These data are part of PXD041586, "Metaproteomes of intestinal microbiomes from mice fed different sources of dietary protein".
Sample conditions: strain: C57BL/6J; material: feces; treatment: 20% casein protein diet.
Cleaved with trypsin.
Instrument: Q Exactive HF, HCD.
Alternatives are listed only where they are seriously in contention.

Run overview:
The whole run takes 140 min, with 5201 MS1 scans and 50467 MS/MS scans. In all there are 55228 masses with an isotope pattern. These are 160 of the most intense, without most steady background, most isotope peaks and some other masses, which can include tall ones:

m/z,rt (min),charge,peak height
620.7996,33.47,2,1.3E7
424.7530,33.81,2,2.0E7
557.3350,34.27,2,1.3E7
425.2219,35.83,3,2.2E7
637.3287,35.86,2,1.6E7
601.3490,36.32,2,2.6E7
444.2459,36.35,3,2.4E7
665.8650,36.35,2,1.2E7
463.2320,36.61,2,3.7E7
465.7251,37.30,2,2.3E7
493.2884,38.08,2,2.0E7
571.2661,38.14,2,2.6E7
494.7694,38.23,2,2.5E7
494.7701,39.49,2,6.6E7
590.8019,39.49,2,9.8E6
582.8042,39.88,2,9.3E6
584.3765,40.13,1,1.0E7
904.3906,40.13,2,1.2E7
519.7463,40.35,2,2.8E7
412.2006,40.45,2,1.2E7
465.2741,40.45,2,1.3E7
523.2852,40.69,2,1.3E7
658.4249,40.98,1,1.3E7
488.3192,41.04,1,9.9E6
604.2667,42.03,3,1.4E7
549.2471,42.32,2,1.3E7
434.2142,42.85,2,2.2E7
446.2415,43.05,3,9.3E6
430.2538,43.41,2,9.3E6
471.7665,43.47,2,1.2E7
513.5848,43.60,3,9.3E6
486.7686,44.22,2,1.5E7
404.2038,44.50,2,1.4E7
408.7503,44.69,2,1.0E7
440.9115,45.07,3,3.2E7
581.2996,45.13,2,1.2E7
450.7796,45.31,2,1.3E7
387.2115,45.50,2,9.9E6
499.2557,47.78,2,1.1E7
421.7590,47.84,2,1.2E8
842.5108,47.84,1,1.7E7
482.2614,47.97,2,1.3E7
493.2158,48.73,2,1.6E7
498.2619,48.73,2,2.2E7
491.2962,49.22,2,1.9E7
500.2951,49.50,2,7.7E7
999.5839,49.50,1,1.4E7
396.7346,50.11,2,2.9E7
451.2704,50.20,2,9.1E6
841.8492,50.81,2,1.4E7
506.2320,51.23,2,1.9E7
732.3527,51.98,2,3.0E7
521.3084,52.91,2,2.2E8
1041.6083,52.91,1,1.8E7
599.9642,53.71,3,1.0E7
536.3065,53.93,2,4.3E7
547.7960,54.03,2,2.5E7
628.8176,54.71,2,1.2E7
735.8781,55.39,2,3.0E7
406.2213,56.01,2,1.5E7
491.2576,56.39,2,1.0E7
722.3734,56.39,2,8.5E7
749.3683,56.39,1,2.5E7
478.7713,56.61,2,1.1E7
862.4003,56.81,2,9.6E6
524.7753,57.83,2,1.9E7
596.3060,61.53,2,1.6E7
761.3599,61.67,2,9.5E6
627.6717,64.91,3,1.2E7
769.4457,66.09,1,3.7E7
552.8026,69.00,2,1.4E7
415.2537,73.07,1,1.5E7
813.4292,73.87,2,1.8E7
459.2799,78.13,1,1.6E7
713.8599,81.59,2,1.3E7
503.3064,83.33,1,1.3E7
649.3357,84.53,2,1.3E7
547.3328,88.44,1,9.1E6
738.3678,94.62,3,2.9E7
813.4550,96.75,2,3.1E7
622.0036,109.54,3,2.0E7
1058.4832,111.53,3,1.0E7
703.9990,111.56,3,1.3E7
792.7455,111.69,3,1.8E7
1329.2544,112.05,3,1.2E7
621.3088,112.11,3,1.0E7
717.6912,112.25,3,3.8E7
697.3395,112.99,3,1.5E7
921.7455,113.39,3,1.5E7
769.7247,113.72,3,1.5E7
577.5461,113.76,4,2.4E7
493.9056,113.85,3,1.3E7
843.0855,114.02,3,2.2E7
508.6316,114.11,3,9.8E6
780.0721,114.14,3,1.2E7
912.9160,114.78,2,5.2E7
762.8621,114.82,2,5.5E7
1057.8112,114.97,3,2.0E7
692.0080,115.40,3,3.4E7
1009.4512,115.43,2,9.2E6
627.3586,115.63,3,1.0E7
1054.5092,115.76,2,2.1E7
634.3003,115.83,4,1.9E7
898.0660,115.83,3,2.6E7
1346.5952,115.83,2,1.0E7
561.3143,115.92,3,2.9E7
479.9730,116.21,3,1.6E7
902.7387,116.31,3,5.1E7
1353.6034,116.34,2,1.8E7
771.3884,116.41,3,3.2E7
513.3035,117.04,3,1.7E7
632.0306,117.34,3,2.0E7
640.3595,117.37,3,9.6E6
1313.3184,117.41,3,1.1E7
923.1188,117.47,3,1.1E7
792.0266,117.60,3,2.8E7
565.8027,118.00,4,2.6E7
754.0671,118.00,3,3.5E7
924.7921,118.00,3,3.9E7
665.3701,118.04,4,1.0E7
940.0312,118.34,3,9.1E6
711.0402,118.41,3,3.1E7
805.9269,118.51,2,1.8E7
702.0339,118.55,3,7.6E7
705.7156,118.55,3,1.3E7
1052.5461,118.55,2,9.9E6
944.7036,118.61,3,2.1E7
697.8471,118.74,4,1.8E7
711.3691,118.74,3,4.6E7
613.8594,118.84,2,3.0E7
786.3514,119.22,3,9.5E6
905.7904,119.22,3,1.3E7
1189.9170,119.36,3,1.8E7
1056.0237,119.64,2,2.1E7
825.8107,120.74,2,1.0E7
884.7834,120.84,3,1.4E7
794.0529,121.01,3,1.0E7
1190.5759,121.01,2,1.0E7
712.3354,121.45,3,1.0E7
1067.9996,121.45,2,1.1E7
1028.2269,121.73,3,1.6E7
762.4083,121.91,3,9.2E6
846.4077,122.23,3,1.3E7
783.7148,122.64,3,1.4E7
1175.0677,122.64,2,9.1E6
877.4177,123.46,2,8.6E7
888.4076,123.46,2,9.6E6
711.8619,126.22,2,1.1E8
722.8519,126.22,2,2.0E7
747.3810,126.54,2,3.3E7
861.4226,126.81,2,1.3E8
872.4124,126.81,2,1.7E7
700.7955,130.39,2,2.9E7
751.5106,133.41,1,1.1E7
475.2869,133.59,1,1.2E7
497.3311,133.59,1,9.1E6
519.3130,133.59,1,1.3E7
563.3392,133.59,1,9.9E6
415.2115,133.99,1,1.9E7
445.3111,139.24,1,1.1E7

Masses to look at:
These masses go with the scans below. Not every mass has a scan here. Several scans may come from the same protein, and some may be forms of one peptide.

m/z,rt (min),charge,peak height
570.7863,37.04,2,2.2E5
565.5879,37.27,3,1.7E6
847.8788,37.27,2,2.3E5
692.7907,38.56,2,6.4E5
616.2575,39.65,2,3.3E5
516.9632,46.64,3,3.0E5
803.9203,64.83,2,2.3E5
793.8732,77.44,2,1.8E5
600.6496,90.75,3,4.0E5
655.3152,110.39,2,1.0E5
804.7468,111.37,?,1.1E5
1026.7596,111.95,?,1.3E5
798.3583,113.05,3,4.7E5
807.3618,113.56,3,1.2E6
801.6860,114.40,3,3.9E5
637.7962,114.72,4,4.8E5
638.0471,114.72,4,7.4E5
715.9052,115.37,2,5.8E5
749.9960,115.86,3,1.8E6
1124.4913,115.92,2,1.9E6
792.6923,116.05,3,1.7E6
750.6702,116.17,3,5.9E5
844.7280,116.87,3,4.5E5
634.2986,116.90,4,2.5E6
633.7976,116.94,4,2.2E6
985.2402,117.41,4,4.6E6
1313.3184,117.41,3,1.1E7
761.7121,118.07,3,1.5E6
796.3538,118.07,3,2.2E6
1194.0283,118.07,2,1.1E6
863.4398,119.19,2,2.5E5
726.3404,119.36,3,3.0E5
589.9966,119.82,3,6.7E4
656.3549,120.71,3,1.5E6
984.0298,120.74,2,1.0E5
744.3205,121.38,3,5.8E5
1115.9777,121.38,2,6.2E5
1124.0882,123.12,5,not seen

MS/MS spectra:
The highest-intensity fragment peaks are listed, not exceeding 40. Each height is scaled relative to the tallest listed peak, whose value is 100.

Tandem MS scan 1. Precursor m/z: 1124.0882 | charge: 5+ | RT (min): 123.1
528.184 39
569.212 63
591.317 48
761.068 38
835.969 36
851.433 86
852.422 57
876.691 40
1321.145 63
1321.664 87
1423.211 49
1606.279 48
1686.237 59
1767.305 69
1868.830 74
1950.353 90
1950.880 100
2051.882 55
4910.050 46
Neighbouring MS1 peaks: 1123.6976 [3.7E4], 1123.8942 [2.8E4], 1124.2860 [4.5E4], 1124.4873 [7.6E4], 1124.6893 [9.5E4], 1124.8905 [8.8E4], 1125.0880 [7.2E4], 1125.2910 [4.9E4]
Interpreted peaks: none made
Candidates: unidentified

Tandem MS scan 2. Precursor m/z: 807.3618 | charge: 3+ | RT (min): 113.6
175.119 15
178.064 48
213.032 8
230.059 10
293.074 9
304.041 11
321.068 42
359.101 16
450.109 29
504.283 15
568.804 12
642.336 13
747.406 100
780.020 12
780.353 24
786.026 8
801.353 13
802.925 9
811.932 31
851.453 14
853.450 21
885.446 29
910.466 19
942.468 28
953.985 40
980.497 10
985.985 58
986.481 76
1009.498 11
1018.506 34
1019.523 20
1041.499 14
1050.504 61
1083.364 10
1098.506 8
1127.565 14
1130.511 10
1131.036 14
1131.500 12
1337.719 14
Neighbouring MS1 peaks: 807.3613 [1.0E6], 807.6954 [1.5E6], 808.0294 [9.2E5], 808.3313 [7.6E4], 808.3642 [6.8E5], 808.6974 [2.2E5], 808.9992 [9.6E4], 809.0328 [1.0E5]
Interpreted peaks:
175.12	y1
504.28	y8++
568.80	y9++
642.34	y10++
747.41	y12++
811.93	y13++
885.45	y14++
942.47	y15++
985.99	y16++
1050.50	y17++
1130.51	y18++
321.07	b2
450.11	b3
802.93	y13-H2O++
853.45	y14-CH4SO++
910.47	y15-CH4SO++
953.99	y16-CH4SO++
1018.51	y17-CH4SO++
1041.50	y17-H2O++
293.07	a2
786.03	prec-CH4SO+++
801.35	prec-H2O+++
986.48	y16++ isotope
Candidates:
1) C(cam)C(cam)ESNM(ox)EPLFEGYIETLRR: high
Protein: a variant or close relative of Keratin, type II cuticular Hb6 (Krt86, P97861, Mus musculus), a common contaminant

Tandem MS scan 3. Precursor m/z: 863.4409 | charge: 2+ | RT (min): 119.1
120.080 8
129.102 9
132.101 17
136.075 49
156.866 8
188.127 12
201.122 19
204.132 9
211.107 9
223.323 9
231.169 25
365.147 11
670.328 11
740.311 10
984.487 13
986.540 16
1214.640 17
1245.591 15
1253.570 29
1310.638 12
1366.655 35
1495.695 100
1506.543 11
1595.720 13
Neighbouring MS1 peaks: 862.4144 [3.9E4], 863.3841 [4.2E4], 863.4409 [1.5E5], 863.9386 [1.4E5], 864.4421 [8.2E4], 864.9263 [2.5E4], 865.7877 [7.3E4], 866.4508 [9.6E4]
Interpreted peaks:
132.10	y1
231.17	y2
986.54	y8
1214.64	y10
365.15	b3
740.31	b6
1253.57	b10
1366.66	b11
1495.70	b12
120.08	imm(F)
136.08	imm(Y)
Candidates:
1) YSNFDILRDELEVI: high
Protein: Neprilysin (Mme, Q61391, Mus musculus)

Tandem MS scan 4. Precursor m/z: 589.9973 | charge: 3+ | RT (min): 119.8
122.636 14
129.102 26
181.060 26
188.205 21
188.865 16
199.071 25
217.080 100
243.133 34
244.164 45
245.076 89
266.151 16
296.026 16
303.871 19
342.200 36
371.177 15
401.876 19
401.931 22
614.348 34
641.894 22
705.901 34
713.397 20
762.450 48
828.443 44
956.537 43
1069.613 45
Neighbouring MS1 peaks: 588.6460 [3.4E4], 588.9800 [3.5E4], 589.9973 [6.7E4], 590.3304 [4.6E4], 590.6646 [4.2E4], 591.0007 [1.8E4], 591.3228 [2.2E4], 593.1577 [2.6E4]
Interpreted peaks:
244.16	y2
614.35	y5
828.44	y7
956.54	y8
1069.61	y9
705.90	y12++
762.45	y13++
245.08	b2
129.10	y1-H2O
217.08	a2
243.13	int EL
342.20	int LEV
Candidates:
1) DELEVILKDVLQEPK: high
Protein: Neprilysin (Mme, Q61391, Mus musculus)

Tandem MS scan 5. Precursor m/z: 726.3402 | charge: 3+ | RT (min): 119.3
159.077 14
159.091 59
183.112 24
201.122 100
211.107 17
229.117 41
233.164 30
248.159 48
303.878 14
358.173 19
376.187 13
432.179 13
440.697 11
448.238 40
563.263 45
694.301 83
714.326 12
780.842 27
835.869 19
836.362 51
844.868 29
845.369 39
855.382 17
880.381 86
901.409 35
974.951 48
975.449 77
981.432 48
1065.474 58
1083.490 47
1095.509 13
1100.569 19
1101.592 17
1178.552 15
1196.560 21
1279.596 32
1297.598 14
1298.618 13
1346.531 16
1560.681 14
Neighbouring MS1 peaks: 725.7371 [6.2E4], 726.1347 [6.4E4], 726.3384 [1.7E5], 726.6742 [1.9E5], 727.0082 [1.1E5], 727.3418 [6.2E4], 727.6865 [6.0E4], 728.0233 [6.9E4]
Interpreted peaks:
248.16	y2
448.24	y4
563.26	y5
694.30	y6
880.38	y7
440.70	y7++
981.43	y8
1346.53	y11
1560.68	y13
780.84	y13++
844.87	y14++
901.41	y15++
974.95	y16++
229.12	b2
376.19	b3
1083.49	b9
1196.56	b10
1297.60	b11
432.18	y7-NH3++
835.87	y14-H2O++
836.36	y14-NH3++
211.11	b2-H2O
358.17	b3-H2O
1065.47	b9-H2O
1178.55	b10-H2O
1279.60	b11-H2O
201.12	a2
159.09	imm(W)
845.37	y14++ isotope
975.45	y16++ isotope
Candidates:
1) EVFIQTLDDLTWMDAETK, carrying a sodium ion in place of a proton (+21.982 Da) at an undetermined site: fairly high
Protein: Neprilysin (Mme, Q61391, Mus musculus)

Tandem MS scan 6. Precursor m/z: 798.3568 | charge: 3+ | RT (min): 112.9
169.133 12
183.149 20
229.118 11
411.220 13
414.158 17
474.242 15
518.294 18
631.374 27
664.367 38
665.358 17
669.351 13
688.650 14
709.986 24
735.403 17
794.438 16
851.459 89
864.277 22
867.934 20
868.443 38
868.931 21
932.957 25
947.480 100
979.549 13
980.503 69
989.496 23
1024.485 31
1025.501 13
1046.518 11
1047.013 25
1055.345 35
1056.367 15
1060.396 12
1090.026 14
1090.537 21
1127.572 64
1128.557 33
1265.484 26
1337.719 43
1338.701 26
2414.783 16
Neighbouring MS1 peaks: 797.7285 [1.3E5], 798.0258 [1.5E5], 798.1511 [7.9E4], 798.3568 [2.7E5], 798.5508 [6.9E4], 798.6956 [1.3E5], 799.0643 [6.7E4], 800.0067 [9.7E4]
Interpreted peaks:
518.29	y4
631.37	y5
794.44	y6
851.46	y7
980.50	y8
1127.57	y9
1337.72	y11
669.35	y11++
1055.35	b8
1265.48	b10
Candidates:
1) KC(cam)C(cam)ESNM(ox)EPLFEGYIETLR as its M+1 isotope: fairly high
Protein: a variant or close relative of Keratin, type II cuticular Hb6 (Krt86, P97861, Mus musculus), a common contaminant

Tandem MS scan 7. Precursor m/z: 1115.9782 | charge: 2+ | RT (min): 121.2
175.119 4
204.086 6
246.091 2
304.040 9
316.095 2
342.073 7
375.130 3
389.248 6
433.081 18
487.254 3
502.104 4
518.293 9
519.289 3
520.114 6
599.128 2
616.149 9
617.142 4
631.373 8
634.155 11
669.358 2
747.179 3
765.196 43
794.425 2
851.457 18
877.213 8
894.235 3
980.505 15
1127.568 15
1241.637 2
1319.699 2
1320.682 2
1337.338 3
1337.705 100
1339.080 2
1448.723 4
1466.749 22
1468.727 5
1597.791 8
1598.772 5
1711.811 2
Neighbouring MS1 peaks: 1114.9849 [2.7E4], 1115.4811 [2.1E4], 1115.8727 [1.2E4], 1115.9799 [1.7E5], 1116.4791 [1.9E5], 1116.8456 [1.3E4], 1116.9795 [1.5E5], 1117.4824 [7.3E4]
Interpreted peaks:
175.12	y1
389.25	y3
518.29	y4
631.37	y5
794.43	y6
851.46	y7
980.51	y8
1127.57	y9
1337.71	y11
669.36	y11++
1466.75	y12
1597.79	y13
1711.81	y14
304.04	b2
433.08	b3
520.11	b4
634.16	b5
765.20	b6
894.24	b7
1319.70	y11-H2O
1320.68	y11-NH3
1448.72	y12-H2O
502.10	b4-H2O
616.15	b5-H2O
747.18	b6-H2O
877.21	b7-NH3
246.09	int NM
375.13	int NME
487.25	int EPLF
Candidates:
1) C(pyrocam)C(cam)ESNMEPLFEGYIETLR: fairly high
Protein: a variant or close relative of Keratin, type II cuticular Hb6 (Krt86, P97861, Mus musculus), a common contaminant

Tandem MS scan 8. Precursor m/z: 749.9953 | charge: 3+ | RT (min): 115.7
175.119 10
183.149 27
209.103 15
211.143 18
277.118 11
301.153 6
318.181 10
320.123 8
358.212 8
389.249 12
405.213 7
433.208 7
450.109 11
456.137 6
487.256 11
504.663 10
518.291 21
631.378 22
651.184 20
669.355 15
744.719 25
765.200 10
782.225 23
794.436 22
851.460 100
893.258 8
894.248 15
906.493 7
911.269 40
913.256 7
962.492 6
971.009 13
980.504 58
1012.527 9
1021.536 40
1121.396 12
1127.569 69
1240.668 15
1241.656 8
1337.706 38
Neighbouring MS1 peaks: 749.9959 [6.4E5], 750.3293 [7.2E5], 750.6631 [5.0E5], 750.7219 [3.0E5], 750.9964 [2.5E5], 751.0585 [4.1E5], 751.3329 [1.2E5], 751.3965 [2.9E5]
Relative to scan 7, this peptide measures about 17.02 Da heavier. The peaks in common include scan 7's y4, y5, y6, y7, y8, y9, y11 and y11++. Shifted by that mass: scan 7's b3 to 450.11, b5 to 651.18, b6 to 782.23, b7 to 911.27.
Interpreted peaks:
175.12	y1
389.25	y3
518.29	y4
631.38	y5
794.44	y6
851.46	y7
980.50	y8
1127.57	y9
1240.67	y10
1337.71	y11
669.36	y11++
450.11	b3
651.18	b5
782.23	b6
911.27	b7
1121.40	b9
962.49	y8-H2O
765.20	b6-NH3
893.26	b7-H2O
894.25	b7-NH3
183.15	int PL-CO
211.14	int PL
277.12	int FE
358.21	int PLF
487.26	int EPLF
Candidates:
1) C(cam)C(cam)ESNMEPLFEGYIETLR: high
Protein: a variant or close relative of Keratin, type II cuticular Hb6 (Krt86, P97861, Mus musculus), a common contaminant

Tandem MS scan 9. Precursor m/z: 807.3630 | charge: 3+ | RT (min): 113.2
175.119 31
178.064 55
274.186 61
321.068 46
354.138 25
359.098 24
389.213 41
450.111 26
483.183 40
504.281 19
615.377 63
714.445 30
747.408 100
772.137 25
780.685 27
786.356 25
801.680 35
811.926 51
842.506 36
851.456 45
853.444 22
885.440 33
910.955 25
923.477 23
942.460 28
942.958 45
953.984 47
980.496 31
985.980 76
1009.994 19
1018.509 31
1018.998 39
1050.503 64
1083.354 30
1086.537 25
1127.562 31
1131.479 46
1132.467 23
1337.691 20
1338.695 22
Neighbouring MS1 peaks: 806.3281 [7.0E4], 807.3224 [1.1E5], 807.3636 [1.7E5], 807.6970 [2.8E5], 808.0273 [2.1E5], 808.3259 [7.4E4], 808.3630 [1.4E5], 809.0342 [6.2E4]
Same precursor as scan 2 and at about the same time. Recurring here: that scan's y1, y8++, y12++, y13++, y14++, y15++, y16++ and y17++.
Interpreted peaks:
175.12	y1
504.28	y8++
747.41	y12++
811.93	y13++
885.44	y14++
942.46	y15++
985.98	y16++
1050.50	y17++
321.07	b2
450.11	b3
853.44	y14-CH4SO++
953.98	y16-CH4SO++
1018.51	y17-CH4SO++
801.68	prec-NH3+++
942.96	y15++ isotope
Candidates:
1) C(cam)C(cam)ESNM(ox)EPLFEGYIETLRR: fairly high
Protein: a variant or close relative of Keratin, type II cuticular Hb6 (Krt86, P97861, Mus musculus), a common contaminant

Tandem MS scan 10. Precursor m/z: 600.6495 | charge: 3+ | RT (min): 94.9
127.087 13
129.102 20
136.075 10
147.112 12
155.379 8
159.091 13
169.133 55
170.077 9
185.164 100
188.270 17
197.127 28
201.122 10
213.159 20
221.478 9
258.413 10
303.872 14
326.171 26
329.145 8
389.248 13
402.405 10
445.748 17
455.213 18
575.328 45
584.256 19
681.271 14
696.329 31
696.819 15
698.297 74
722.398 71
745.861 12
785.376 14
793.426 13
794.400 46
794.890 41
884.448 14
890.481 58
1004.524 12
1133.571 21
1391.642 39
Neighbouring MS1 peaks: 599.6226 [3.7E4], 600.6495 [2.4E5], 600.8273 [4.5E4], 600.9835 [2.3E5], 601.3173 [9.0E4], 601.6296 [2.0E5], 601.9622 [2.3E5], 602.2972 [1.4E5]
Interpreted peaks: none made
Candidates: none found

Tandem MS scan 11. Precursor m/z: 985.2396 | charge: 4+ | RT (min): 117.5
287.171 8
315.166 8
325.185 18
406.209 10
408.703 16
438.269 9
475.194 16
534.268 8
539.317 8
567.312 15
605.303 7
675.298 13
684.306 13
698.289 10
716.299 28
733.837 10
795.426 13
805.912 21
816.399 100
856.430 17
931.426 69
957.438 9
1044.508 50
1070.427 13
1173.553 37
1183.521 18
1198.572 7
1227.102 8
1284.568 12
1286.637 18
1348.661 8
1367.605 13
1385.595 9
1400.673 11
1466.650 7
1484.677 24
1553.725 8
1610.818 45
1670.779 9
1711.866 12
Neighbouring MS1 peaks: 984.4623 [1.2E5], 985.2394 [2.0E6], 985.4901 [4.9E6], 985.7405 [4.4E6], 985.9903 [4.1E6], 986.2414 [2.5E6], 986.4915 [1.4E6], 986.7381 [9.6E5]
Interpreted peaks:
406.21	y3
534.27	y4
605.30	y5
816.40	y7
408.70	y7++
931.43	y8
1044.51	y9
1173.55	y10
1286.64	y11
1400.67	y12
1610.82	y14
805.91	y14++
1711.87	y15
856.43	y15++
315.17	b4
475.19	b5
716.30	b8
1070.43	b11
1183.52	b12
1284.57	b13
1385.60	b14
1484.68	b15
1670.78	b17
698.29	b8-H2O
1367.61	b14-H2O
1466.65	b15-H2O
287.17	a4
325.19	int PLN
438.27	int PLNL
567.31	int PLNLE
Candidates:
1) SGGIC(cam)GPSPPC(cam)ITTVSVNESLLTPLNLEIDPNAQC(cam)VK: high
Protein: Keratin, type II cuticular Hb6 (Krt86, P97861, Mus musculus) (or a close relative), a common contaminant

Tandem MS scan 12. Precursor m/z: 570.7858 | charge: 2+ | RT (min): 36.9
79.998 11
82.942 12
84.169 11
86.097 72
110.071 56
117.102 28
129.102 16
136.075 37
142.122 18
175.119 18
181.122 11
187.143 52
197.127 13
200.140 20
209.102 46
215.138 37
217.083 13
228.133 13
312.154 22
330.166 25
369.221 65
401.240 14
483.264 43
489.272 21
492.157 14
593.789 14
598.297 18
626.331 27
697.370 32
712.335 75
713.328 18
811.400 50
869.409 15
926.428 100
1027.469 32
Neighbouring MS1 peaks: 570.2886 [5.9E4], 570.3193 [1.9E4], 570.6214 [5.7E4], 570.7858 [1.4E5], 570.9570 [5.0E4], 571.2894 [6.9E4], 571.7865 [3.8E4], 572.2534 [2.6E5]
Interpreted peaks:
175.12	y1
369.22	y3
483.26	y4
598.30	y5
712.34	y6
811.40	y7
926.43	y8
1027.47	y9
215.14	b2
330.17	b3
869.41	b8
197.13	b2-H2O
312.15	b3-H2O
187.14	a2
217.08	int TD
86.10	imm(L/I)
Candidates:
1) LTDVNDNPPR: high
Protein: Cadherin-17 (Cdh17, Q9R100, Mus musculus) (or a close relative)

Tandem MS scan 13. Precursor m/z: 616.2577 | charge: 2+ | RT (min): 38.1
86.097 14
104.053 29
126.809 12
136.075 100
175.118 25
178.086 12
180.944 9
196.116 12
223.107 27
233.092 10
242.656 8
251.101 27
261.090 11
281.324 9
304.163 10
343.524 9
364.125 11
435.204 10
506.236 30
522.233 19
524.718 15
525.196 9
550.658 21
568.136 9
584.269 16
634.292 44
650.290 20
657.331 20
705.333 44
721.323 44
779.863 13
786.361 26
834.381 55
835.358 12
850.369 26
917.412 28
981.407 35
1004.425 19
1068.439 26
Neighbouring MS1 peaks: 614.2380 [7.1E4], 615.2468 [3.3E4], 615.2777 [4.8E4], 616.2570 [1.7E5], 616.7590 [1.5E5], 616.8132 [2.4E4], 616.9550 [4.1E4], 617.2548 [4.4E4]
Interpreted peaks:
175.12	y1
304.16	y2
522.23	y4
650.29	y5
721.32	y6
850.37	y7
981.41	y8
1068.44	y9
251.10	b2
657.33	y6-CH4SO
917.41	y8-CH4SO
233.09	b2-H2O
223.11	a2
261.09	int ME
104.05	imm(M)
136.08	imm(Y)
Candidates:
1) YSMEAQAM(ox)ER: medium
2) YSM(ox)EAQAMER: very low
The doubt is over which residue is modified.
Protein: Mucin-2 (Muc5b, E9Q5I3, Mus musculus)

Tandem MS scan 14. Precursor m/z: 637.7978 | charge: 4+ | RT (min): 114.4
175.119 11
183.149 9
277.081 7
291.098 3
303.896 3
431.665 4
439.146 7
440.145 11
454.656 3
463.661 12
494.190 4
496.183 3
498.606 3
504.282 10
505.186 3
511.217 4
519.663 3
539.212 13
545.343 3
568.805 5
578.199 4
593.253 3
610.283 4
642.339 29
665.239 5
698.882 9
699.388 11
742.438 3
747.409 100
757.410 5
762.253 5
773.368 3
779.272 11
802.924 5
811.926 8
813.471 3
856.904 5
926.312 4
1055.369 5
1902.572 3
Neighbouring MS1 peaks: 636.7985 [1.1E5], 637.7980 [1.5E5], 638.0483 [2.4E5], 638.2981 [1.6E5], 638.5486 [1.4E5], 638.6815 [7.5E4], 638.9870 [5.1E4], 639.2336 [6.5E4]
Against scan 9, the neutral mass is about 128.09 Da heavier. Shared peaks include that scan's y1, y8++, y12++ and y13++. Moved by the same mass: scan 9's b3 to 578.20 (b4 here).
Interpreted peaks:
175.12	y1
545.34	y4
504.28	y8++
568.81	y9++
642.34	y10++
698.88	y11++
747.41	y12++
498.61	y12+++
811.93	y13++
578.20	b4
665.24	b5
779.27	b6
926.31	b7
463.66	b7++
1055.37	b8
802.92	y13-H2O++
762.25	b6-NH3
454.66	b7-H2O++
519.66	b8-NH3++
699.39	y11++ isotope
Candidates:
1) KC(cam)C(cam)ESNM(ox)EPLFEGYIETLRR: high
Protein: a variant or close relative of Keratin, type II cuticular Hb6 (Krt86, P97861, Mus musculus), a common contaminant

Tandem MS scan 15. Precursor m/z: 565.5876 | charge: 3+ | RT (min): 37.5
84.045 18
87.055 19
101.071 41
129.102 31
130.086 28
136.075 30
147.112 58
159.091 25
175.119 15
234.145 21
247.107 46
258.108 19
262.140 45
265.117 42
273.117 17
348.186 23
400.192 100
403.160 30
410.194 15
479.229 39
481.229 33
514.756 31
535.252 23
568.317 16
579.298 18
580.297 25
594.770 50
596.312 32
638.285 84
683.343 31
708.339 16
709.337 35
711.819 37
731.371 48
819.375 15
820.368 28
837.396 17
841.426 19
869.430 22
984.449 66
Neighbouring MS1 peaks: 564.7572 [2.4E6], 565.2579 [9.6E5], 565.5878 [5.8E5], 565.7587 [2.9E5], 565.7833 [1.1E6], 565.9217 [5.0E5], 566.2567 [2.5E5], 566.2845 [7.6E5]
Interpreted peaks:
175.12	y1
479.23	y9++
514.76	y10++
594.77	y11++
638.29	y12++
711.82	y13++
273.12	b3
403.16	b4-NH3
87.06	imm(N)
Candidates:
1) TGNFSC(cam)ASAC(cam)GPRPGR: fairly high
Protein: a variant or close relative of Keratin, type II cuticular Hb6 (Krt86, P97861, Mus musculus), a common contaminant
Probable second peptide in the scan: RQDPVSWDK/2 at m/z 565.78, with y1 147.11, y2 262.14, b3 400.19, y4 535.25, b5 596.31, b6 683.34, y6 731.37, b8 984.45

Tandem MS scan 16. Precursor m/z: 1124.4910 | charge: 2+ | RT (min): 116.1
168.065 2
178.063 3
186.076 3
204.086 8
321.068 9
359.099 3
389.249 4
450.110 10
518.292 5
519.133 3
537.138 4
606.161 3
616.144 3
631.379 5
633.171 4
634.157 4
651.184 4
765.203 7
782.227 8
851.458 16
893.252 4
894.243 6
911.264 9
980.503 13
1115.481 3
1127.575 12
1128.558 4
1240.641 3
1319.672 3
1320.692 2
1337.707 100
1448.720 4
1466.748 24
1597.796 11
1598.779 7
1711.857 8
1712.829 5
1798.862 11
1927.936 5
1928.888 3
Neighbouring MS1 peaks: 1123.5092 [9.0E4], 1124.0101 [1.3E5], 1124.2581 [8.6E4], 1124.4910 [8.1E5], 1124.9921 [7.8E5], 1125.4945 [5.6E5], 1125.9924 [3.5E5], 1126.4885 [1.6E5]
Same neutral mass as scan 8, at another charge and at about the same time. The peaks in common include scan 8's y3, y4, y5, y7, y8, y9, y10 and y11.
Interpreted peaks:
389.25	y3
518.29	y4
631.38	y5
851.46	y7
980.50	y8
1127.58	y9
1240.64	y10
1337.71	y11
1466.75	y12
1597.80	y13
1711.86	y14
1798.86	y15
1927.94	y16
321.07	b2
450.11	b3
537.14	b4
651.18	b5
782.23	b6
911.26	b7
1320.69	y11-NH3
1448.72	y12-H2O
519.13	b4-H2O
633.17	b5-H2O
634.16	b5-NH3
765.20	b6-NH3
893.25	b7-H2O
894.24	b7-NH3
1115.48	prec-H2O++
Candidates:
1) C(cam)C(cam)ESNMEPLFEGYIETLR: high
Protein: a variant or close relative of Keratin, type II cuticular Hb6 (Krt86, P97861, Mus musculus), a common contaminant

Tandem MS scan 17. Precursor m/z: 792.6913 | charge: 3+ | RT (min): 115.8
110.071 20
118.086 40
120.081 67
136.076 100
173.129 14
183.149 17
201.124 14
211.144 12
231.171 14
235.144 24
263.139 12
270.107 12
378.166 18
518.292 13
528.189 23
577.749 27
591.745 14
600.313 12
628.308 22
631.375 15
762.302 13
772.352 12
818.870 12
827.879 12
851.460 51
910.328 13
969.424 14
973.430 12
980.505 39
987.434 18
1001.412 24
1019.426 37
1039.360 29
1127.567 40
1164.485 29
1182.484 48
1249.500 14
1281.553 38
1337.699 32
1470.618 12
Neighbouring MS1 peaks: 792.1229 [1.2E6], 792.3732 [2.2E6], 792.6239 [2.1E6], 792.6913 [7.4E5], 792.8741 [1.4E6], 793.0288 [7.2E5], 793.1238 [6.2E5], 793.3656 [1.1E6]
Compared with scan 16, the neutral mass is about 128.08 Da heavier. The peaks in common include that scan's y4, y5, y7, y8, y9 and y11. Shifted by that mass: scan 16's b6 to 910.33 (b7 here), b7 to 1039.36 (b8 here).
Interpreted peaks:
518.29	y4
631.38	y5
851.46	y7
980.51	y8
1127.57	y9
1337.70	y11
910.33	b7
1039.36	b8
1249.50	b10
183.15	int PL-CO
211.14	int PL
120.08	imm(F)
136.08	imm(Y)
Candidates:
1) KC(cam)C(cam)ESNMEPLFEGYIETLR: fairly high
Protein: a variant or close relative of Keratin, type II cuticular Hb6 (Krt86, P97861, Mus musculus), a common contaminant

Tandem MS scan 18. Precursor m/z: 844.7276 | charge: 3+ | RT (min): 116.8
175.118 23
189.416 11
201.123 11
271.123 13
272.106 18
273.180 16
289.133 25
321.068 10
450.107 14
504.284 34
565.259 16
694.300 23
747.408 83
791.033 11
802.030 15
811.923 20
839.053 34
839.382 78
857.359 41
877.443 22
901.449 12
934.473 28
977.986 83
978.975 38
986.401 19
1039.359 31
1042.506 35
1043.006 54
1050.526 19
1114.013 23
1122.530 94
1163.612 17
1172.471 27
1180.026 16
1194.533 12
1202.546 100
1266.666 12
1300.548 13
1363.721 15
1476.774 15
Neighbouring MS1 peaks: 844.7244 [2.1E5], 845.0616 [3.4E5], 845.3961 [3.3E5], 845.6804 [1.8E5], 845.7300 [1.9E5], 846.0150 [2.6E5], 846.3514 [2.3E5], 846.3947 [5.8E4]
Compared with scan 14, this peptide measures about 16.00 Da lighter. Recurring here: that scan's y1, y8++, y12++ and y13++. Moved by the same mass: scan 14's b8 to 1039.36.
Interpreted peaks:
175.12	y1
273.18	y4++
504.28	y8++
747.41	y12++
811.92	y13++
877.44	y14++
934.47	y15++
977.99	y16++
1042.51	y17++
1122.53	y18++
1202.55	y19++
802.03	y19+++
289.13	b2
1039.36	b8
1266.67	y10-NH3
1476.77	y12-NH3
1114.01	y18-NH3++
271.12	b2-H2O
272.11	b2-NH3
839.05	prec-NH3+++
321.07	int C(cam)C(cam)
450.11	int C(cam)C(cam)E
839.38	prec-NH3+++ isotope
1043.01	y17++ isotope
Candidates:
1) KC(cam)C(cam)ESNMEPLFEGYIETLRR: high
Protein: a variant or close relative of Keratin, type II cuticular Hb6 (Krt86, P97861, Mus musculus), a common contaminant

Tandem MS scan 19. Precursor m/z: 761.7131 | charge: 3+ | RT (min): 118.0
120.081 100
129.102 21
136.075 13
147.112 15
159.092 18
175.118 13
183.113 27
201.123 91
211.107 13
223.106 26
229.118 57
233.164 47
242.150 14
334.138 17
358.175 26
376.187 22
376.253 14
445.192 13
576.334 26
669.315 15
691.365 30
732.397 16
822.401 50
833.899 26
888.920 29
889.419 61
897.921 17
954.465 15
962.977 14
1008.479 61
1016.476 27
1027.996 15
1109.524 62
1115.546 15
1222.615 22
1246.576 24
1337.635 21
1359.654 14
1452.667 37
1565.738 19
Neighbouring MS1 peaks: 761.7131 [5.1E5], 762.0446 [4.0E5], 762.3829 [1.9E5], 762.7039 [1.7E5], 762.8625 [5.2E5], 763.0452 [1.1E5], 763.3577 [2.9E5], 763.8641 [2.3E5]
Compared with scan 5, this peptide measures about 106.12 Da heavier. Shared peaks include that scan's b2 and b3. Shifted by that mass, divided by the ion's charge: that scan's y11 to 1452.67 (y12 here), y13++ to 833.90 (y14++ here), y14++ to 897.92 (y15++ here), y15++ to 954.47 (y16++ here), y16++ to 1028.00 (y17++ here).
Interpreted peaks:
147.11	y1
376.25	y3
576.33	y5
691.37	y6
822.40	y7
1008.48	y8
1109.52	y9
1222.62	y10
1337.64	y11
669.32	y11++
1452.67	y12
1565.74	y13
833.90	y14++
897.92	y15++
954.47	y16++
1028.00	y17++
229.12	b2
376.19	b3
129.10	y1-H2O
888.92	y15-H2O++
889.42	y15-NH3++
211.11	b2-H2O
358.18	b3-H2O
201.12	a2
242.15	int IQ
445.19	int TLDD
120.08	imm(F)
159.09	imm(W)
Candidates:
1) EVFIQTLDDLTWMDAETKK: high
Protein: Neprilysin (Mme, Q61391, Mus musculus)

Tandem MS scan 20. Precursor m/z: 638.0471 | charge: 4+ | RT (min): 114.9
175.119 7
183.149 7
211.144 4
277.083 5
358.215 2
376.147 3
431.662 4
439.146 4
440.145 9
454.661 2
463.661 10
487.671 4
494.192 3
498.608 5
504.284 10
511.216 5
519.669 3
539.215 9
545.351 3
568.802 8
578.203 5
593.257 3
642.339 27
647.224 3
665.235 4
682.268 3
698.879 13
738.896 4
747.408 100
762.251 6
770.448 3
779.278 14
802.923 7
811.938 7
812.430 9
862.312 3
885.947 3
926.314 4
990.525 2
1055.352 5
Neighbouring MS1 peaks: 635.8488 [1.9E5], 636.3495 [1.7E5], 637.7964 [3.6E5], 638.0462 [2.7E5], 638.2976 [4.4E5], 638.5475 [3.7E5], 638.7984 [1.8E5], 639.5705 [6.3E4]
Interpreted peaks:
175.12	y1
545.35	y4
504.28	y8++
568.80	y9++
642.34	y10++
698.88	y11++
747.41	y12++
498.61	y12+++
811.94	y13++
578.20	b4
665.24	b5
779.28	b6
926.31	b7
463.66	b7++
1055.35	b8
770.45	y6-NH3
990.53	y8-NH3
738.90	y12-NH3++
802.92	y13-H2O++
647.22	b5-H2O
762.25	b6-NH3
862.31	b7-CH4SO
454.66	b7-H2O++
519.67	b8-NH3++
183.15	int PL-CO
211.14	int PL
277.08	int M(ox)E
358.22	int PLF
Candidates:
1) KC(cam)C(cam)ESNM(ox)EPLFEGYIETLRR as its M+1 isotope: high
Protein: a variant or close relative of Keratin, type II cuticular Hb6 (Krt86, P97861, Mus musculus), a common contaminant

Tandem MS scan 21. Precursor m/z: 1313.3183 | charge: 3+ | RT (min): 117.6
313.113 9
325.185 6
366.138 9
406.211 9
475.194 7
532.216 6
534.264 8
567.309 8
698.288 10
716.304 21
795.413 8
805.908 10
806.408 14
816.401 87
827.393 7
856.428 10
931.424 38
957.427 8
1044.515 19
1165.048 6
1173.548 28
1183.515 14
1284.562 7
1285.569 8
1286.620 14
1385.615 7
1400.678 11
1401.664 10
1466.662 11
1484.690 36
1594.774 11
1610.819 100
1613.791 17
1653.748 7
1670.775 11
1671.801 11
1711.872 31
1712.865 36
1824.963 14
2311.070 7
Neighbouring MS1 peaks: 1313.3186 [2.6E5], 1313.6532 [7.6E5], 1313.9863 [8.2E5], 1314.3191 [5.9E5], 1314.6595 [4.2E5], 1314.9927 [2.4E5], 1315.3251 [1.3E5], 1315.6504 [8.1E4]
Same neutral mass as scan 11, in a different charge state and at about the same time. Shared peaks include scan 11's y9, y10, y11, y12, y14, y14++, y15 and y15++.
Interpreted peaks:
406.21	y3
534.26	y4
816.40	y7
931.42	y8
1044.52	y9
1173.55	y10
1286.62	y11
1400.68	y12
1610.82	y14
805.91	y14++
1711.87	y15
856.43	y15++
1824.96	y16
475.19	b5
532.22	b6
716.30	b8
1183.52	b12
1284.56	b13
1385.62	b14
1484.69	b15
1670.78	b17
698.29	b8-H2O
1466.66	b15-H2O
2311.07	b23-NH3
325.19	int PLN
567.31	int PLNLE
806.41	y14++ isotope
1285.57	b13 isotope
1712.87	y15 isotope
Candidates:
1) SGGIC(cam)GPSPPC(cam)ITTVSVNESLLTPLNLEIDPNAQC(cam)VK: high
Protein: Keratin, type II cuticular Hb6 (Krt86, P97861, Mus musculus) (or a close relative), a common contaminant

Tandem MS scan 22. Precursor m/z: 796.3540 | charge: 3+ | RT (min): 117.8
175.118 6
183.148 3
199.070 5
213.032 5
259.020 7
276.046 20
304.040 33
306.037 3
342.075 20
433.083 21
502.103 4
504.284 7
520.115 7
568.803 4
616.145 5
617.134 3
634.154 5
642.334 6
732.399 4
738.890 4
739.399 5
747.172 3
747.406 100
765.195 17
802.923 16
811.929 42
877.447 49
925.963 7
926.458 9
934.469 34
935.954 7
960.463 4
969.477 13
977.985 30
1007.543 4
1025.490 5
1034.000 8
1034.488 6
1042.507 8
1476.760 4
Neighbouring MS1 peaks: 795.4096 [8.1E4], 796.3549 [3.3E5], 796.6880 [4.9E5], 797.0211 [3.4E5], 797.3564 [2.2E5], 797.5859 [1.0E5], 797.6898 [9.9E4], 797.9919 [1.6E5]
Relative to scan 7, the neutral mass is about 156.10 Da heavier. Recurring here: scan 7's b2, b3, b4, b5, b6 and y1. Moved by the same mass, divided by the ion's charge: scan 7's y11++ to 747.41 (y12++ here).
Interpreted peaks:
175.12	y1
504.28	y8++
568.80	y9++
642.33	y10++
747.41	y12++
811.93	y13++
877.45	y14++
934.47	y15++
977.99	y16++
1042.51	y17++
304.04	b2
433.08	b3
520.12	b4
634.15	b5
765.20	b6
738.89	y12-NH3++
802.92	y13-H2O++
925.96	y15-NH3++
969.48	y16-NH3++
1034.00	y17-NH3++
502.10	b4-H2O
616.15	b5-H2O
617.13	b5-NH3
276.05	a2
926.46	y15-NH3++ isotope
Candidates:
1) C(pyrocam)C(cam)ESNMEPLFEGYIETLRR: fairly high
Protein: a variant or close relative of Keratin, type II cuticular Hb6 (Krt86, P97861, Mus musculus), a common contaminant

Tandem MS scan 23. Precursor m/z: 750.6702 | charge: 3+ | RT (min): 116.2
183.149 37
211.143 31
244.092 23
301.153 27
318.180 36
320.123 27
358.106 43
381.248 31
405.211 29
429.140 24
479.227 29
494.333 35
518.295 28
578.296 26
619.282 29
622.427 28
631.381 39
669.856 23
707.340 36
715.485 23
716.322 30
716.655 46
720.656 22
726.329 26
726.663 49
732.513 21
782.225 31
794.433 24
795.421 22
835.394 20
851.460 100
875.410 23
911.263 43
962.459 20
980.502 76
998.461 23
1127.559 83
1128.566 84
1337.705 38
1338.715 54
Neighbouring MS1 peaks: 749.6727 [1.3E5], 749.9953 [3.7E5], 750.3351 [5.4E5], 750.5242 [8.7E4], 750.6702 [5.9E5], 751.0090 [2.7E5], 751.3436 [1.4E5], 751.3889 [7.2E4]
Interpreted peaks:
518.30	y4
631.38	y5
794.43	y6
851.46	y7
980.50	y8
1127.56	y9
1337.71	y11
782.23	b6
911.26	b7
707.34	int PLFEGY
1128.57	y9 isotope
1338.72	y11 isotope
Candidates:
1) C(cam)C(cam)ESNMEPLFEGYIETLR as its M+2 isotope: fairly high
Protein: a variant or close relative of Keratin, type II cuticular Hb6 (Krt86, P97861, Mus musculus), a common contaminant

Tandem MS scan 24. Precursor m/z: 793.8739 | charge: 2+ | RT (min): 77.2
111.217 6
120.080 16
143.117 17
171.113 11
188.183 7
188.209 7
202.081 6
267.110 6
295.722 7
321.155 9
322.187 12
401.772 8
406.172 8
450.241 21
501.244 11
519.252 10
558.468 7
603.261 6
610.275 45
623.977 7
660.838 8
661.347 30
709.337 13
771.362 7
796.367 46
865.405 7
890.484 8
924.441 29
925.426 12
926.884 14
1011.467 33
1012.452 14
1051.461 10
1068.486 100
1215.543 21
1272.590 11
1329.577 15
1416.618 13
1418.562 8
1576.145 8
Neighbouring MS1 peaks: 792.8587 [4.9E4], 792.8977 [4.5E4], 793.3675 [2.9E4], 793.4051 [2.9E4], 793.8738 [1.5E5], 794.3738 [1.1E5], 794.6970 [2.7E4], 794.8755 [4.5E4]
Interpreted peaks:
322.19	y2
450.24	y4
610.28	y5
709.34	y6
796.37	y7
924.44	y8
1011.47	y9
1068.49	y10
1215.54	y11
1272.59	y12
1329.58	y13
1416.62	y14
171.11	b2
519.25	b6
1051.46	y10-NH3
501.24	b6-H2O
143.12	a2
202.08	int SGG
120.08	imm(F)
Candidates:
1) GLSGGFGSQSVC(cam)GAFR: high
Protein: Keratin, type II cuticular Hb6 (Krt86, P97861, Mus musculus) (or a close relative), a common contaminant

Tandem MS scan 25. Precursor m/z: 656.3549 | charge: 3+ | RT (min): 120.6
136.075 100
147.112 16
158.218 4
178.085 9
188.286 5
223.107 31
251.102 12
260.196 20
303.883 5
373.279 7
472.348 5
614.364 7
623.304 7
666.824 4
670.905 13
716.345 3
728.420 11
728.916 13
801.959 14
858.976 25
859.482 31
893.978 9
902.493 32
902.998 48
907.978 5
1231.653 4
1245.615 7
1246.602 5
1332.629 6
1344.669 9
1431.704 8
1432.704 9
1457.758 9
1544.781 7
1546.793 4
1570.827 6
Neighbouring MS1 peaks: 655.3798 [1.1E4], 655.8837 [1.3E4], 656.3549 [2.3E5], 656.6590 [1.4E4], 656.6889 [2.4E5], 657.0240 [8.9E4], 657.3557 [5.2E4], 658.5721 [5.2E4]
Interpreted peaks:
147.11	y1
260.20	y2
373.28	y3
472.35	y4
614.36	y10++
670.91	y11++
728.42	y12++
801.96	y13++
858.98	y14++
902.49	y15++
251.10	b2
893.98	y15-NH3++
223.11	a2
136.08	imm(Y)
728.92	y12++ isotope
859.48	y14++ isotope
903.00	y15++ isotope
Candidates:
1) YSNFDILRDELEVILK: high
Protein: Neprilysin (Mme, Q61391, Mus musculus)

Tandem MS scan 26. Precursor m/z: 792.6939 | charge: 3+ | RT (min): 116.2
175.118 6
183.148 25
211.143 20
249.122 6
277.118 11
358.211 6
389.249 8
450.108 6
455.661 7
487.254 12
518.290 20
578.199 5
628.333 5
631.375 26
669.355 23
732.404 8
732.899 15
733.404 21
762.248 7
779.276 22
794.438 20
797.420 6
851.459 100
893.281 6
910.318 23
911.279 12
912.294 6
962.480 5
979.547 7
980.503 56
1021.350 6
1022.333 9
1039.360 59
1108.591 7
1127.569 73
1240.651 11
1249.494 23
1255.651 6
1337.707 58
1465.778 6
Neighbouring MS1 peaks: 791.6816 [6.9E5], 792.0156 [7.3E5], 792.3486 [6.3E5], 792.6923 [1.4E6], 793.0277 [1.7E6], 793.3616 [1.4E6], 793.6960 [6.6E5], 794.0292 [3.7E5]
The same precursor as scan 17 and at about the same time. Shared peaks include that scan's b8, b10, y4, y5, y7, y8, y9 and y11.
Interpreted peaks:
175.12	y1
389.25	y3
518.29	y4
631.38	y5
794.44	y6
851.46	y7
980.50	y8
1127.57	y9
1240.65	y10
1337.71	y11
669.36	y11++
578.20	b4
779.28	b6
910.32	b7
455.66	b7++
1039.36	b8
1249.49	b10
762.25	b6-NH3
1021.35	b8-H2O
1022.33	b8-NH3
183.15	int PL-CO
211.14	int PL
249.12	int FE-CO
277.12	int FE
358.21	int PLF
450.11	int C(cam)C(cam)E
487.25	int EPLF
Candidates:
1) KC(cam)C(cam)ESNMEPLFEGYIETLR: high
Protein: a variant or close relative of Keratin, type II cuticular Hb6 (Krt86, P97861, Mus musculus), a common contaminant

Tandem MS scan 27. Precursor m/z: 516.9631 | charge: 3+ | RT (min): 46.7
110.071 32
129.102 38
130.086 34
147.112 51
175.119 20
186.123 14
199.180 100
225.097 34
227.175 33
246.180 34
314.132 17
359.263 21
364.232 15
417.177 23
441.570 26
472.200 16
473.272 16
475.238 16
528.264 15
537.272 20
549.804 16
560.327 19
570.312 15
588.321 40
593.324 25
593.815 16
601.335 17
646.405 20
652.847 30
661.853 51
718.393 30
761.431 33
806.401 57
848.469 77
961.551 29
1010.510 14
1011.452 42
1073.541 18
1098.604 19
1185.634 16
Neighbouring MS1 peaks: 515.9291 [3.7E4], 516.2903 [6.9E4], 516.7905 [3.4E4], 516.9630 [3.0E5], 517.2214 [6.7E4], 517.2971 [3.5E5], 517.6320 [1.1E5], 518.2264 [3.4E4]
Interpreted peaks:
147.11	y1
246.18	y2
359.26	y3
646.41	y6
761.43	y7
848.47	y8
961.55	y9
1098.60	y10
549.80	y10++
1185.63	y11
593.32	y11++
661.85	y12++
441.57	y12+++
718.39	y13++
227.18	b2
364.23	b3
588.32	b5
129.10	y1-H2O
130.09	y1-NH3
652.85	y12-H2O++
570.31	b5-H2O
1073.54	b10-H2O
537.27	b10-H2O++
199.18	a2
560.33	a5
225.10	int HS
475.24	int LHSH
110.07	imm(H)
Candidates:
1) ILHSHISDTSVIVK: fairly high
Protein: a variant or close relative of Keratin, type II cuticular Hb6 (Krt86, P97861, Mus musculus), a common contaminant

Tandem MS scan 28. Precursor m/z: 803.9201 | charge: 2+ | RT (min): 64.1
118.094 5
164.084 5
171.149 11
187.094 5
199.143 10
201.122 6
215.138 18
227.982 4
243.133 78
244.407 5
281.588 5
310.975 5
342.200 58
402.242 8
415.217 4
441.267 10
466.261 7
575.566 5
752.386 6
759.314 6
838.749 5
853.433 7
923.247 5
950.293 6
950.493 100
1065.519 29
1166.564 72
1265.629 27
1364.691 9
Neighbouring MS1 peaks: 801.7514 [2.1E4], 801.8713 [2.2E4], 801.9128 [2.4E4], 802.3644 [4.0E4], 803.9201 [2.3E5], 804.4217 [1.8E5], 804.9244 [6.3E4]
Interpreted peaks:
466.26	y4
752.39	y7
853.43	y8
950.49	y9
1065.52	y10
1166.56	y11
1265.63	y12
1364.69	y13
243.13	b2
342.20	b3
441.27	b4
215.14	a2
171.15	int VV-CO
199.14	int VV
201.12	int VT
415.22	int VVTD
Candidates:
1) LEVVTDPTTNAGYVK: high
Protein: Cadherin-17 (Cdh17, Q9R100, Mus musculus)

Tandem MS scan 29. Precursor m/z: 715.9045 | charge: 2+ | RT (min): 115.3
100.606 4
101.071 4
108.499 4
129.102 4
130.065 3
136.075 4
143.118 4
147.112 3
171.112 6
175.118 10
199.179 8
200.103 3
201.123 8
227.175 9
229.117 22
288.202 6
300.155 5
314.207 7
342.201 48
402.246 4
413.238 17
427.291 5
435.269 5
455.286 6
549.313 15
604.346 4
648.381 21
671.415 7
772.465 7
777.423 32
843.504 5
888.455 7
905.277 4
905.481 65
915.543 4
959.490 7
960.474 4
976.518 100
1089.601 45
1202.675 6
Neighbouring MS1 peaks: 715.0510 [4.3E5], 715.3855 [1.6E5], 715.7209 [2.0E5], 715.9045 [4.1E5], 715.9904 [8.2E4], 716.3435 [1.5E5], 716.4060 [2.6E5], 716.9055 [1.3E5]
Interpreted peaks:
175.12	y1
288.20	y2
435.27	y3
549.31	y4
648.38	y5
777.42	y6
905.48	y7
976.52	y8
1089.60	y9
1202.68	y10
229.12	b2
342.20	b3
455.29	b4
888.46	y7-NH3
959.49	y8-NH3
201.12	a2
314.21	a3
427.29	a4
199.18	int IL-CO
200.10	int AQ
227.18	int IL
413.24	int DILA
101.07	imm(Q)
Candidates:
1) LDILAQEVNFLR: high
Protein: Keratin, type II cytoskeletal 2 epidermal (Krt2, Q3TTY5, Mus musculus) (or a close relative), a common contaminant
Probable second peptide in the scan: AVLDVAETGTEAAAATGVIGGIR/3 at m/z 714.72, with b2 171.11, y4 402.25, y7 671.42, y8 772.47, y9 843.50

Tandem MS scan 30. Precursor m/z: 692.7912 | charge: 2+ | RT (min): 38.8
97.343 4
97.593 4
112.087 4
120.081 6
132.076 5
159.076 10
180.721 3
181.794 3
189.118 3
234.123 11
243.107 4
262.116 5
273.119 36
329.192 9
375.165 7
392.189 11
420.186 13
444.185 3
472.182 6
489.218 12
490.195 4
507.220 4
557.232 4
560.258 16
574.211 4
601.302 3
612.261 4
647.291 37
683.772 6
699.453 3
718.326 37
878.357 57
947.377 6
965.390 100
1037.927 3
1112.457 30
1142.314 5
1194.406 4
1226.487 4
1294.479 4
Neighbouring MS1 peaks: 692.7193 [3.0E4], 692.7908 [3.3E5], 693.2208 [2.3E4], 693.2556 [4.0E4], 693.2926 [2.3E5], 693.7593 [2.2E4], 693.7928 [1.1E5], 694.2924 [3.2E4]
Interpreted peaks:
329.19	y3
489.22	y4
560.26	y5
647.29	y6
718.33	y7
878.36	y8
965.39	y9
1112.46	y10
1226.49	y11
159.08	b2
273.12	b3
420.19	b4
507.22	b5
947.38	y9-H2O
490.20	b5-NH3
392.19	a4
234.12	int NF-CO
262.12	int NF
112.09	imm(R-NH3)
120.08	imm(F)
Candidates:
1) TGNFSC(cam)ASAC(cam)GPR: high
Protein: a variant or close relative of Keratin, type II cuticular Hb6 (Krt86, P97861, Mus musculus), a common contaminant

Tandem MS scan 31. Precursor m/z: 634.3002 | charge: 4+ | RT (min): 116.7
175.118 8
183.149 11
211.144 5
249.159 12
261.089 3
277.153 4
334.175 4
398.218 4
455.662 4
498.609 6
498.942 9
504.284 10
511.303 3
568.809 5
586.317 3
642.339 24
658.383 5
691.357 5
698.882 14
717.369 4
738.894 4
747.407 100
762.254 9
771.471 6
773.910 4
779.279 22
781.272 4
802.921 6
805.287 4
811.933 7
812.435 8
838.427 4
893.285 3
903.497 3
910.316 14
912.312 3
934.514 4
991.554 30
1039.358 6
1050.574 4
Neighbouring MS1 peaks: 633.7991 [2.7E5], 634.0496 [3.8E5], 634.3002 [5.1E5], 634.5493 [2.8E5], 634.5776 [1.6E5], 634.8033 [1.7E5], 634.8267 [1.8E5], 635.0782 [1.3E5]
Interpreted peaks:
175.12	y1
504.28	y8++
568.81	y9++
642.34	y10++
698.88	y11++
747.41	y12++
498.61	y12+++
811.93	y13++
779.28	b6
910.32	b7
455.66	b7++
1039.36	b8
738.89	y12-NH3++
802.92	y13-H2O++
762.25	b6-NH3
893.29	b7-NH3
183.15	int PL-CO
211.14	int PL
249.16	int YI-CO
261.09	int ME
277.15	int YI
334.18	int GYI
498.94	y12+++ isotope
812.44	y13++ isotope
Candidates:
1) KC(cam)C(cam)ESNMEPLFEGYIETLRR as its M+2 isotope: fairly high
Protein: a variant or close relative of Keratin, type II cuticular Hb6 (Krt86, P97861, Mus musculus), a common contaminant

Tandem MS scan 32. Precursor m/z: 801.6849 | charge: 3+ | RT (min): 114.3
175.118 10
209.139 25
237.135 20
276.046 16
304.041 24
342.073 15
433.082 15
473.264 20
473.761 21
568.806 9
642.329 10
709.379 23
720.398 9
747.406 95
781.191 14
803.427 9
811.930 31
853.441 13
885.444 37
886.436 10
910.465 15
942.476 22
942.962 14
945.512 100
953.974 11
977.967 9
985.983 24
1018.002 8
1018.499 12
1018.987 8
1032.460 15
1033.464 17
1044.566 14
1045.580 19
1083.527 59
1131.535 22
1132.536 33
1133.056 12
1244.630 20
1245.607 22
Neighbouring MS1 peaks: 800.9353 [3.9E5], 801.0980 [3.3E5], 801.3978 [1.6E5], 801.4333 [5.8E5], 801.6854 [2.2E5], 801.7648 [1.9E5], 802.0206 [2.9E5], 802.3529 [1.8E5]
Compared with scan 22, the neutral mass is about 15.99 Da heavier. Recurring here: scan 22's b2, b3, y1, y9++, y12++ and y13++. Shifted by that mass, divided by the ion's charge: that scan's b6 to 781.19, y14++ to 885.44, y16++ to 985.98.
Interpreted peaks:
175.12	y1
568.81	y9++
747.41	y12++
811.93	y13++
885.44	y14++
985.98	y16++
304.04	b2
433.08	b3
781.19	b6
853.44	y14-CH4SO++
276.05	a2
Candidates:
1) C(pyrocam)C(cam)ESNM(ox)EPLFEGYIETLRR: fairly high
Protein: a variant or close relative of Keratin, type II cuticular Hb6 (Krt86, P97861, Mus musculus), a common contaminant

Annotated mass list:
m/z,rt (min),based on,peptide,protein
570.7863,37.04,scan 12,LTDVNDNPPR,Cdh17 (or a close relative)
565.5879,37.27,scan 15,TGNFSC(cam)ASAC(cam)GPRPGR,"a variant or close relative of Krt86, a contaminant"
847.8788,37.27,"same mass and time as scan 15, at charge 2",TGNFSC(cam)ASAC(cam)GPRPGR,"a variant or close relative of Krt86, a contaminant"
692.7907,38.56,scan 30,TGNFSC(cam)ASAC(cam)GPR,"a variant or close relative of Krt86, a contaminant"
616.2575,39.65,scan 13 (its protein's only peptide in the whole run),YSMEAQAM(ox)ER (site uncertain),Muc5b (rests on one peptide)
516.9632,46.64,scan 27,ILHSHISDTSVIVK,"a variant or close relative of Krt86, a contaminant"
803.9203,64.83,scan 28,LEVVTDPTTNAGYVK,Cdh17
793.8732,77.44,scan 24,GLSGGFGSQSVC(cam)GAFR,"Krt86 (or a close relative), a contaminant"
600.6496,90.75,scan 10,not assigned,-
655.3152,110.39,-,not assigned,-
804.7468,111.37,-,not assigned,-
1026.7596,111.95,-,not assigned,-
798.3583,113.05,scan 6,KC(cam)C(cam)ESNM(ox)EPLFEGYIETLR as its M+1 isotope,"a variant or close relative of Krt86, a contaminant"
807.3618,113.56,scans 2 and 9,C(cam)C(cam)ESNM(ox)EPLFEGYIETLRR,"a variant or close relative of Krt86, a contaminant"
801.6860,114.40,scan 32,C(pyrocam)C(cam)ESNM(ox)EPLFEGYIETLRR,"a variant or close relative of Krt86, a contaminant"
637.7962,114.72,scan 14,KC(cam)C(cam)ESNM(ox)EPLFEGYIETLRR,"a variant or close relative of Krt86, a contaminant"
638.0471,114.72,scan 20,KC(cam)C(cam)ESNM(ox)EPLFEGYIETLRR as its M+1 isotope,"a variant or close relative of Krt86, a contaminant"
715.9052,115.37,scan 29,LDILAQEVNFLR,"Krt2 (or a close relative), a contaminant"
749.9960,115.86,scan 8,C(cam)C(cam)ESNMEPLFEGYIETLR,"a variant or close relative of Krt86, a contaminant"
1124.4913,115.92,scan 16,C(cam)C(cam)ESNMEPLFEGYIETLR,"a variant or close relative of Krt86, a contaminant"
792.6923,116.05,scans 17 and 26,KC(cam)C(cam)ESNMEPLFEGYIETLR,"a variant or close relative of Krt86, a contaminant"
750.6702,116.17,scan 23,C(cam)C(cam)ESNMEPLFEGYIETLR as its M+2 isotope,"a variant or close relative of Krt86, a contaminant"
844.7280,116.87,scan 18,KC(cam)C(cam)ESNMEPLFEGYIETLRR,"a variant or close relative of Krt86, a contaminant"
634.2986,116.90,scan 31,KC(cam)C(cam)ESNMEPLFEGYIETLRR as its M+2 isotope,"a variant or close relative of Krt86, a contaminant"
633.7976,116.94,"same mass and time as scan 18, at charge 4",KC(cam)C(cam)ESNMEPLFEGYIETLRR,"a variant or close relative of Krt86, a contaminant"
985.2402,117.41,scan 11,SGGIC(cam)GPSPPC(cam)ITTVSVNESLLTPLNLEIDPNAQC(cam)VK,"Krt86 (or a close relative), a contaminant"
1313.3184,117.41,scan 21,SGGIC(cam)GPSPPC(cam)ITTVSVNESLLTPLNLEIDPNAQC(cam)VK,"Krt86 (or a close relative), a contaminant"
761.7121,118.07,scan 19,EVFIQTLDDLTWMDAETKK,Mme
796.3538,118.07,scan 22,C(pyrocam)C(cam)ESNMEPLFEGYIETLRR,"a variant or close relative of Krt86, a contaminant"
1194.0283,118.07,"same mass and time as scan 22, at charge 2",C(pyrocam)C(cam)ESNMEPLFEGYIETLRR,"a variant or close relative of Krt86, a contaminant"
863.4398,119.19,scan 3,YSNFDILRDELEVI,Mme
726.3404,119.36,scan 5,EVFIQTLDDLTWMDAETK with a sodium ion in place of a proton (+21.982 Da) (unlocalised),Mme
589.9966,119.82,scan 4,DELEVILKDVLQEPK,Mme
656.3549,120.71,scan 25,YSNFDILRDELEVILK,Mme
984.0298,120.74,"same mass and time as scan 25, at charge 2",YSNFDILRDELEVILK,Mme
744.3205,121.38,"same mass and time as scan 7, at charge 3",C(pyrocam)C(cam)ESNMEPLFEGYIETLR,"a variant or close relative of Krt86, a contaminant"
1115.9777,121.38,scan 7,C(pyrocam)C(cam)ESNMEPLFEGYIETLR,"a variant or close relative of Krt86, a contaminant"
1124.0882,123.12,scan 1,not assigned,-

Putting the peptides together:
- Scans 2, 6, 7, 8, 9, 11, 14, 15, 16, 17, 18, 20, 21, 22, 23, 24, 26, 27, 30, 31 and 32: 9 peptides of Keratin, type II cuticular Hb6 (Krt86, P97861, Mus musculus), a common contaminant or of its close relatives.
- Scans 3, 4, 5, 19 and 25: 5 peptides of Neprilysin (Mme, Q61391, Mus musculus). These scans cover residues 104-126 and 449-467 of its 750 residues.
- Scans 12 and 28: 2 peptides of Cadherin-17 (Cdh17, Q9R100, Mus musculus). These scans cover residues 499-513 and 656-665 of its 827 residues. 1 of the peptides could also come from a close relative.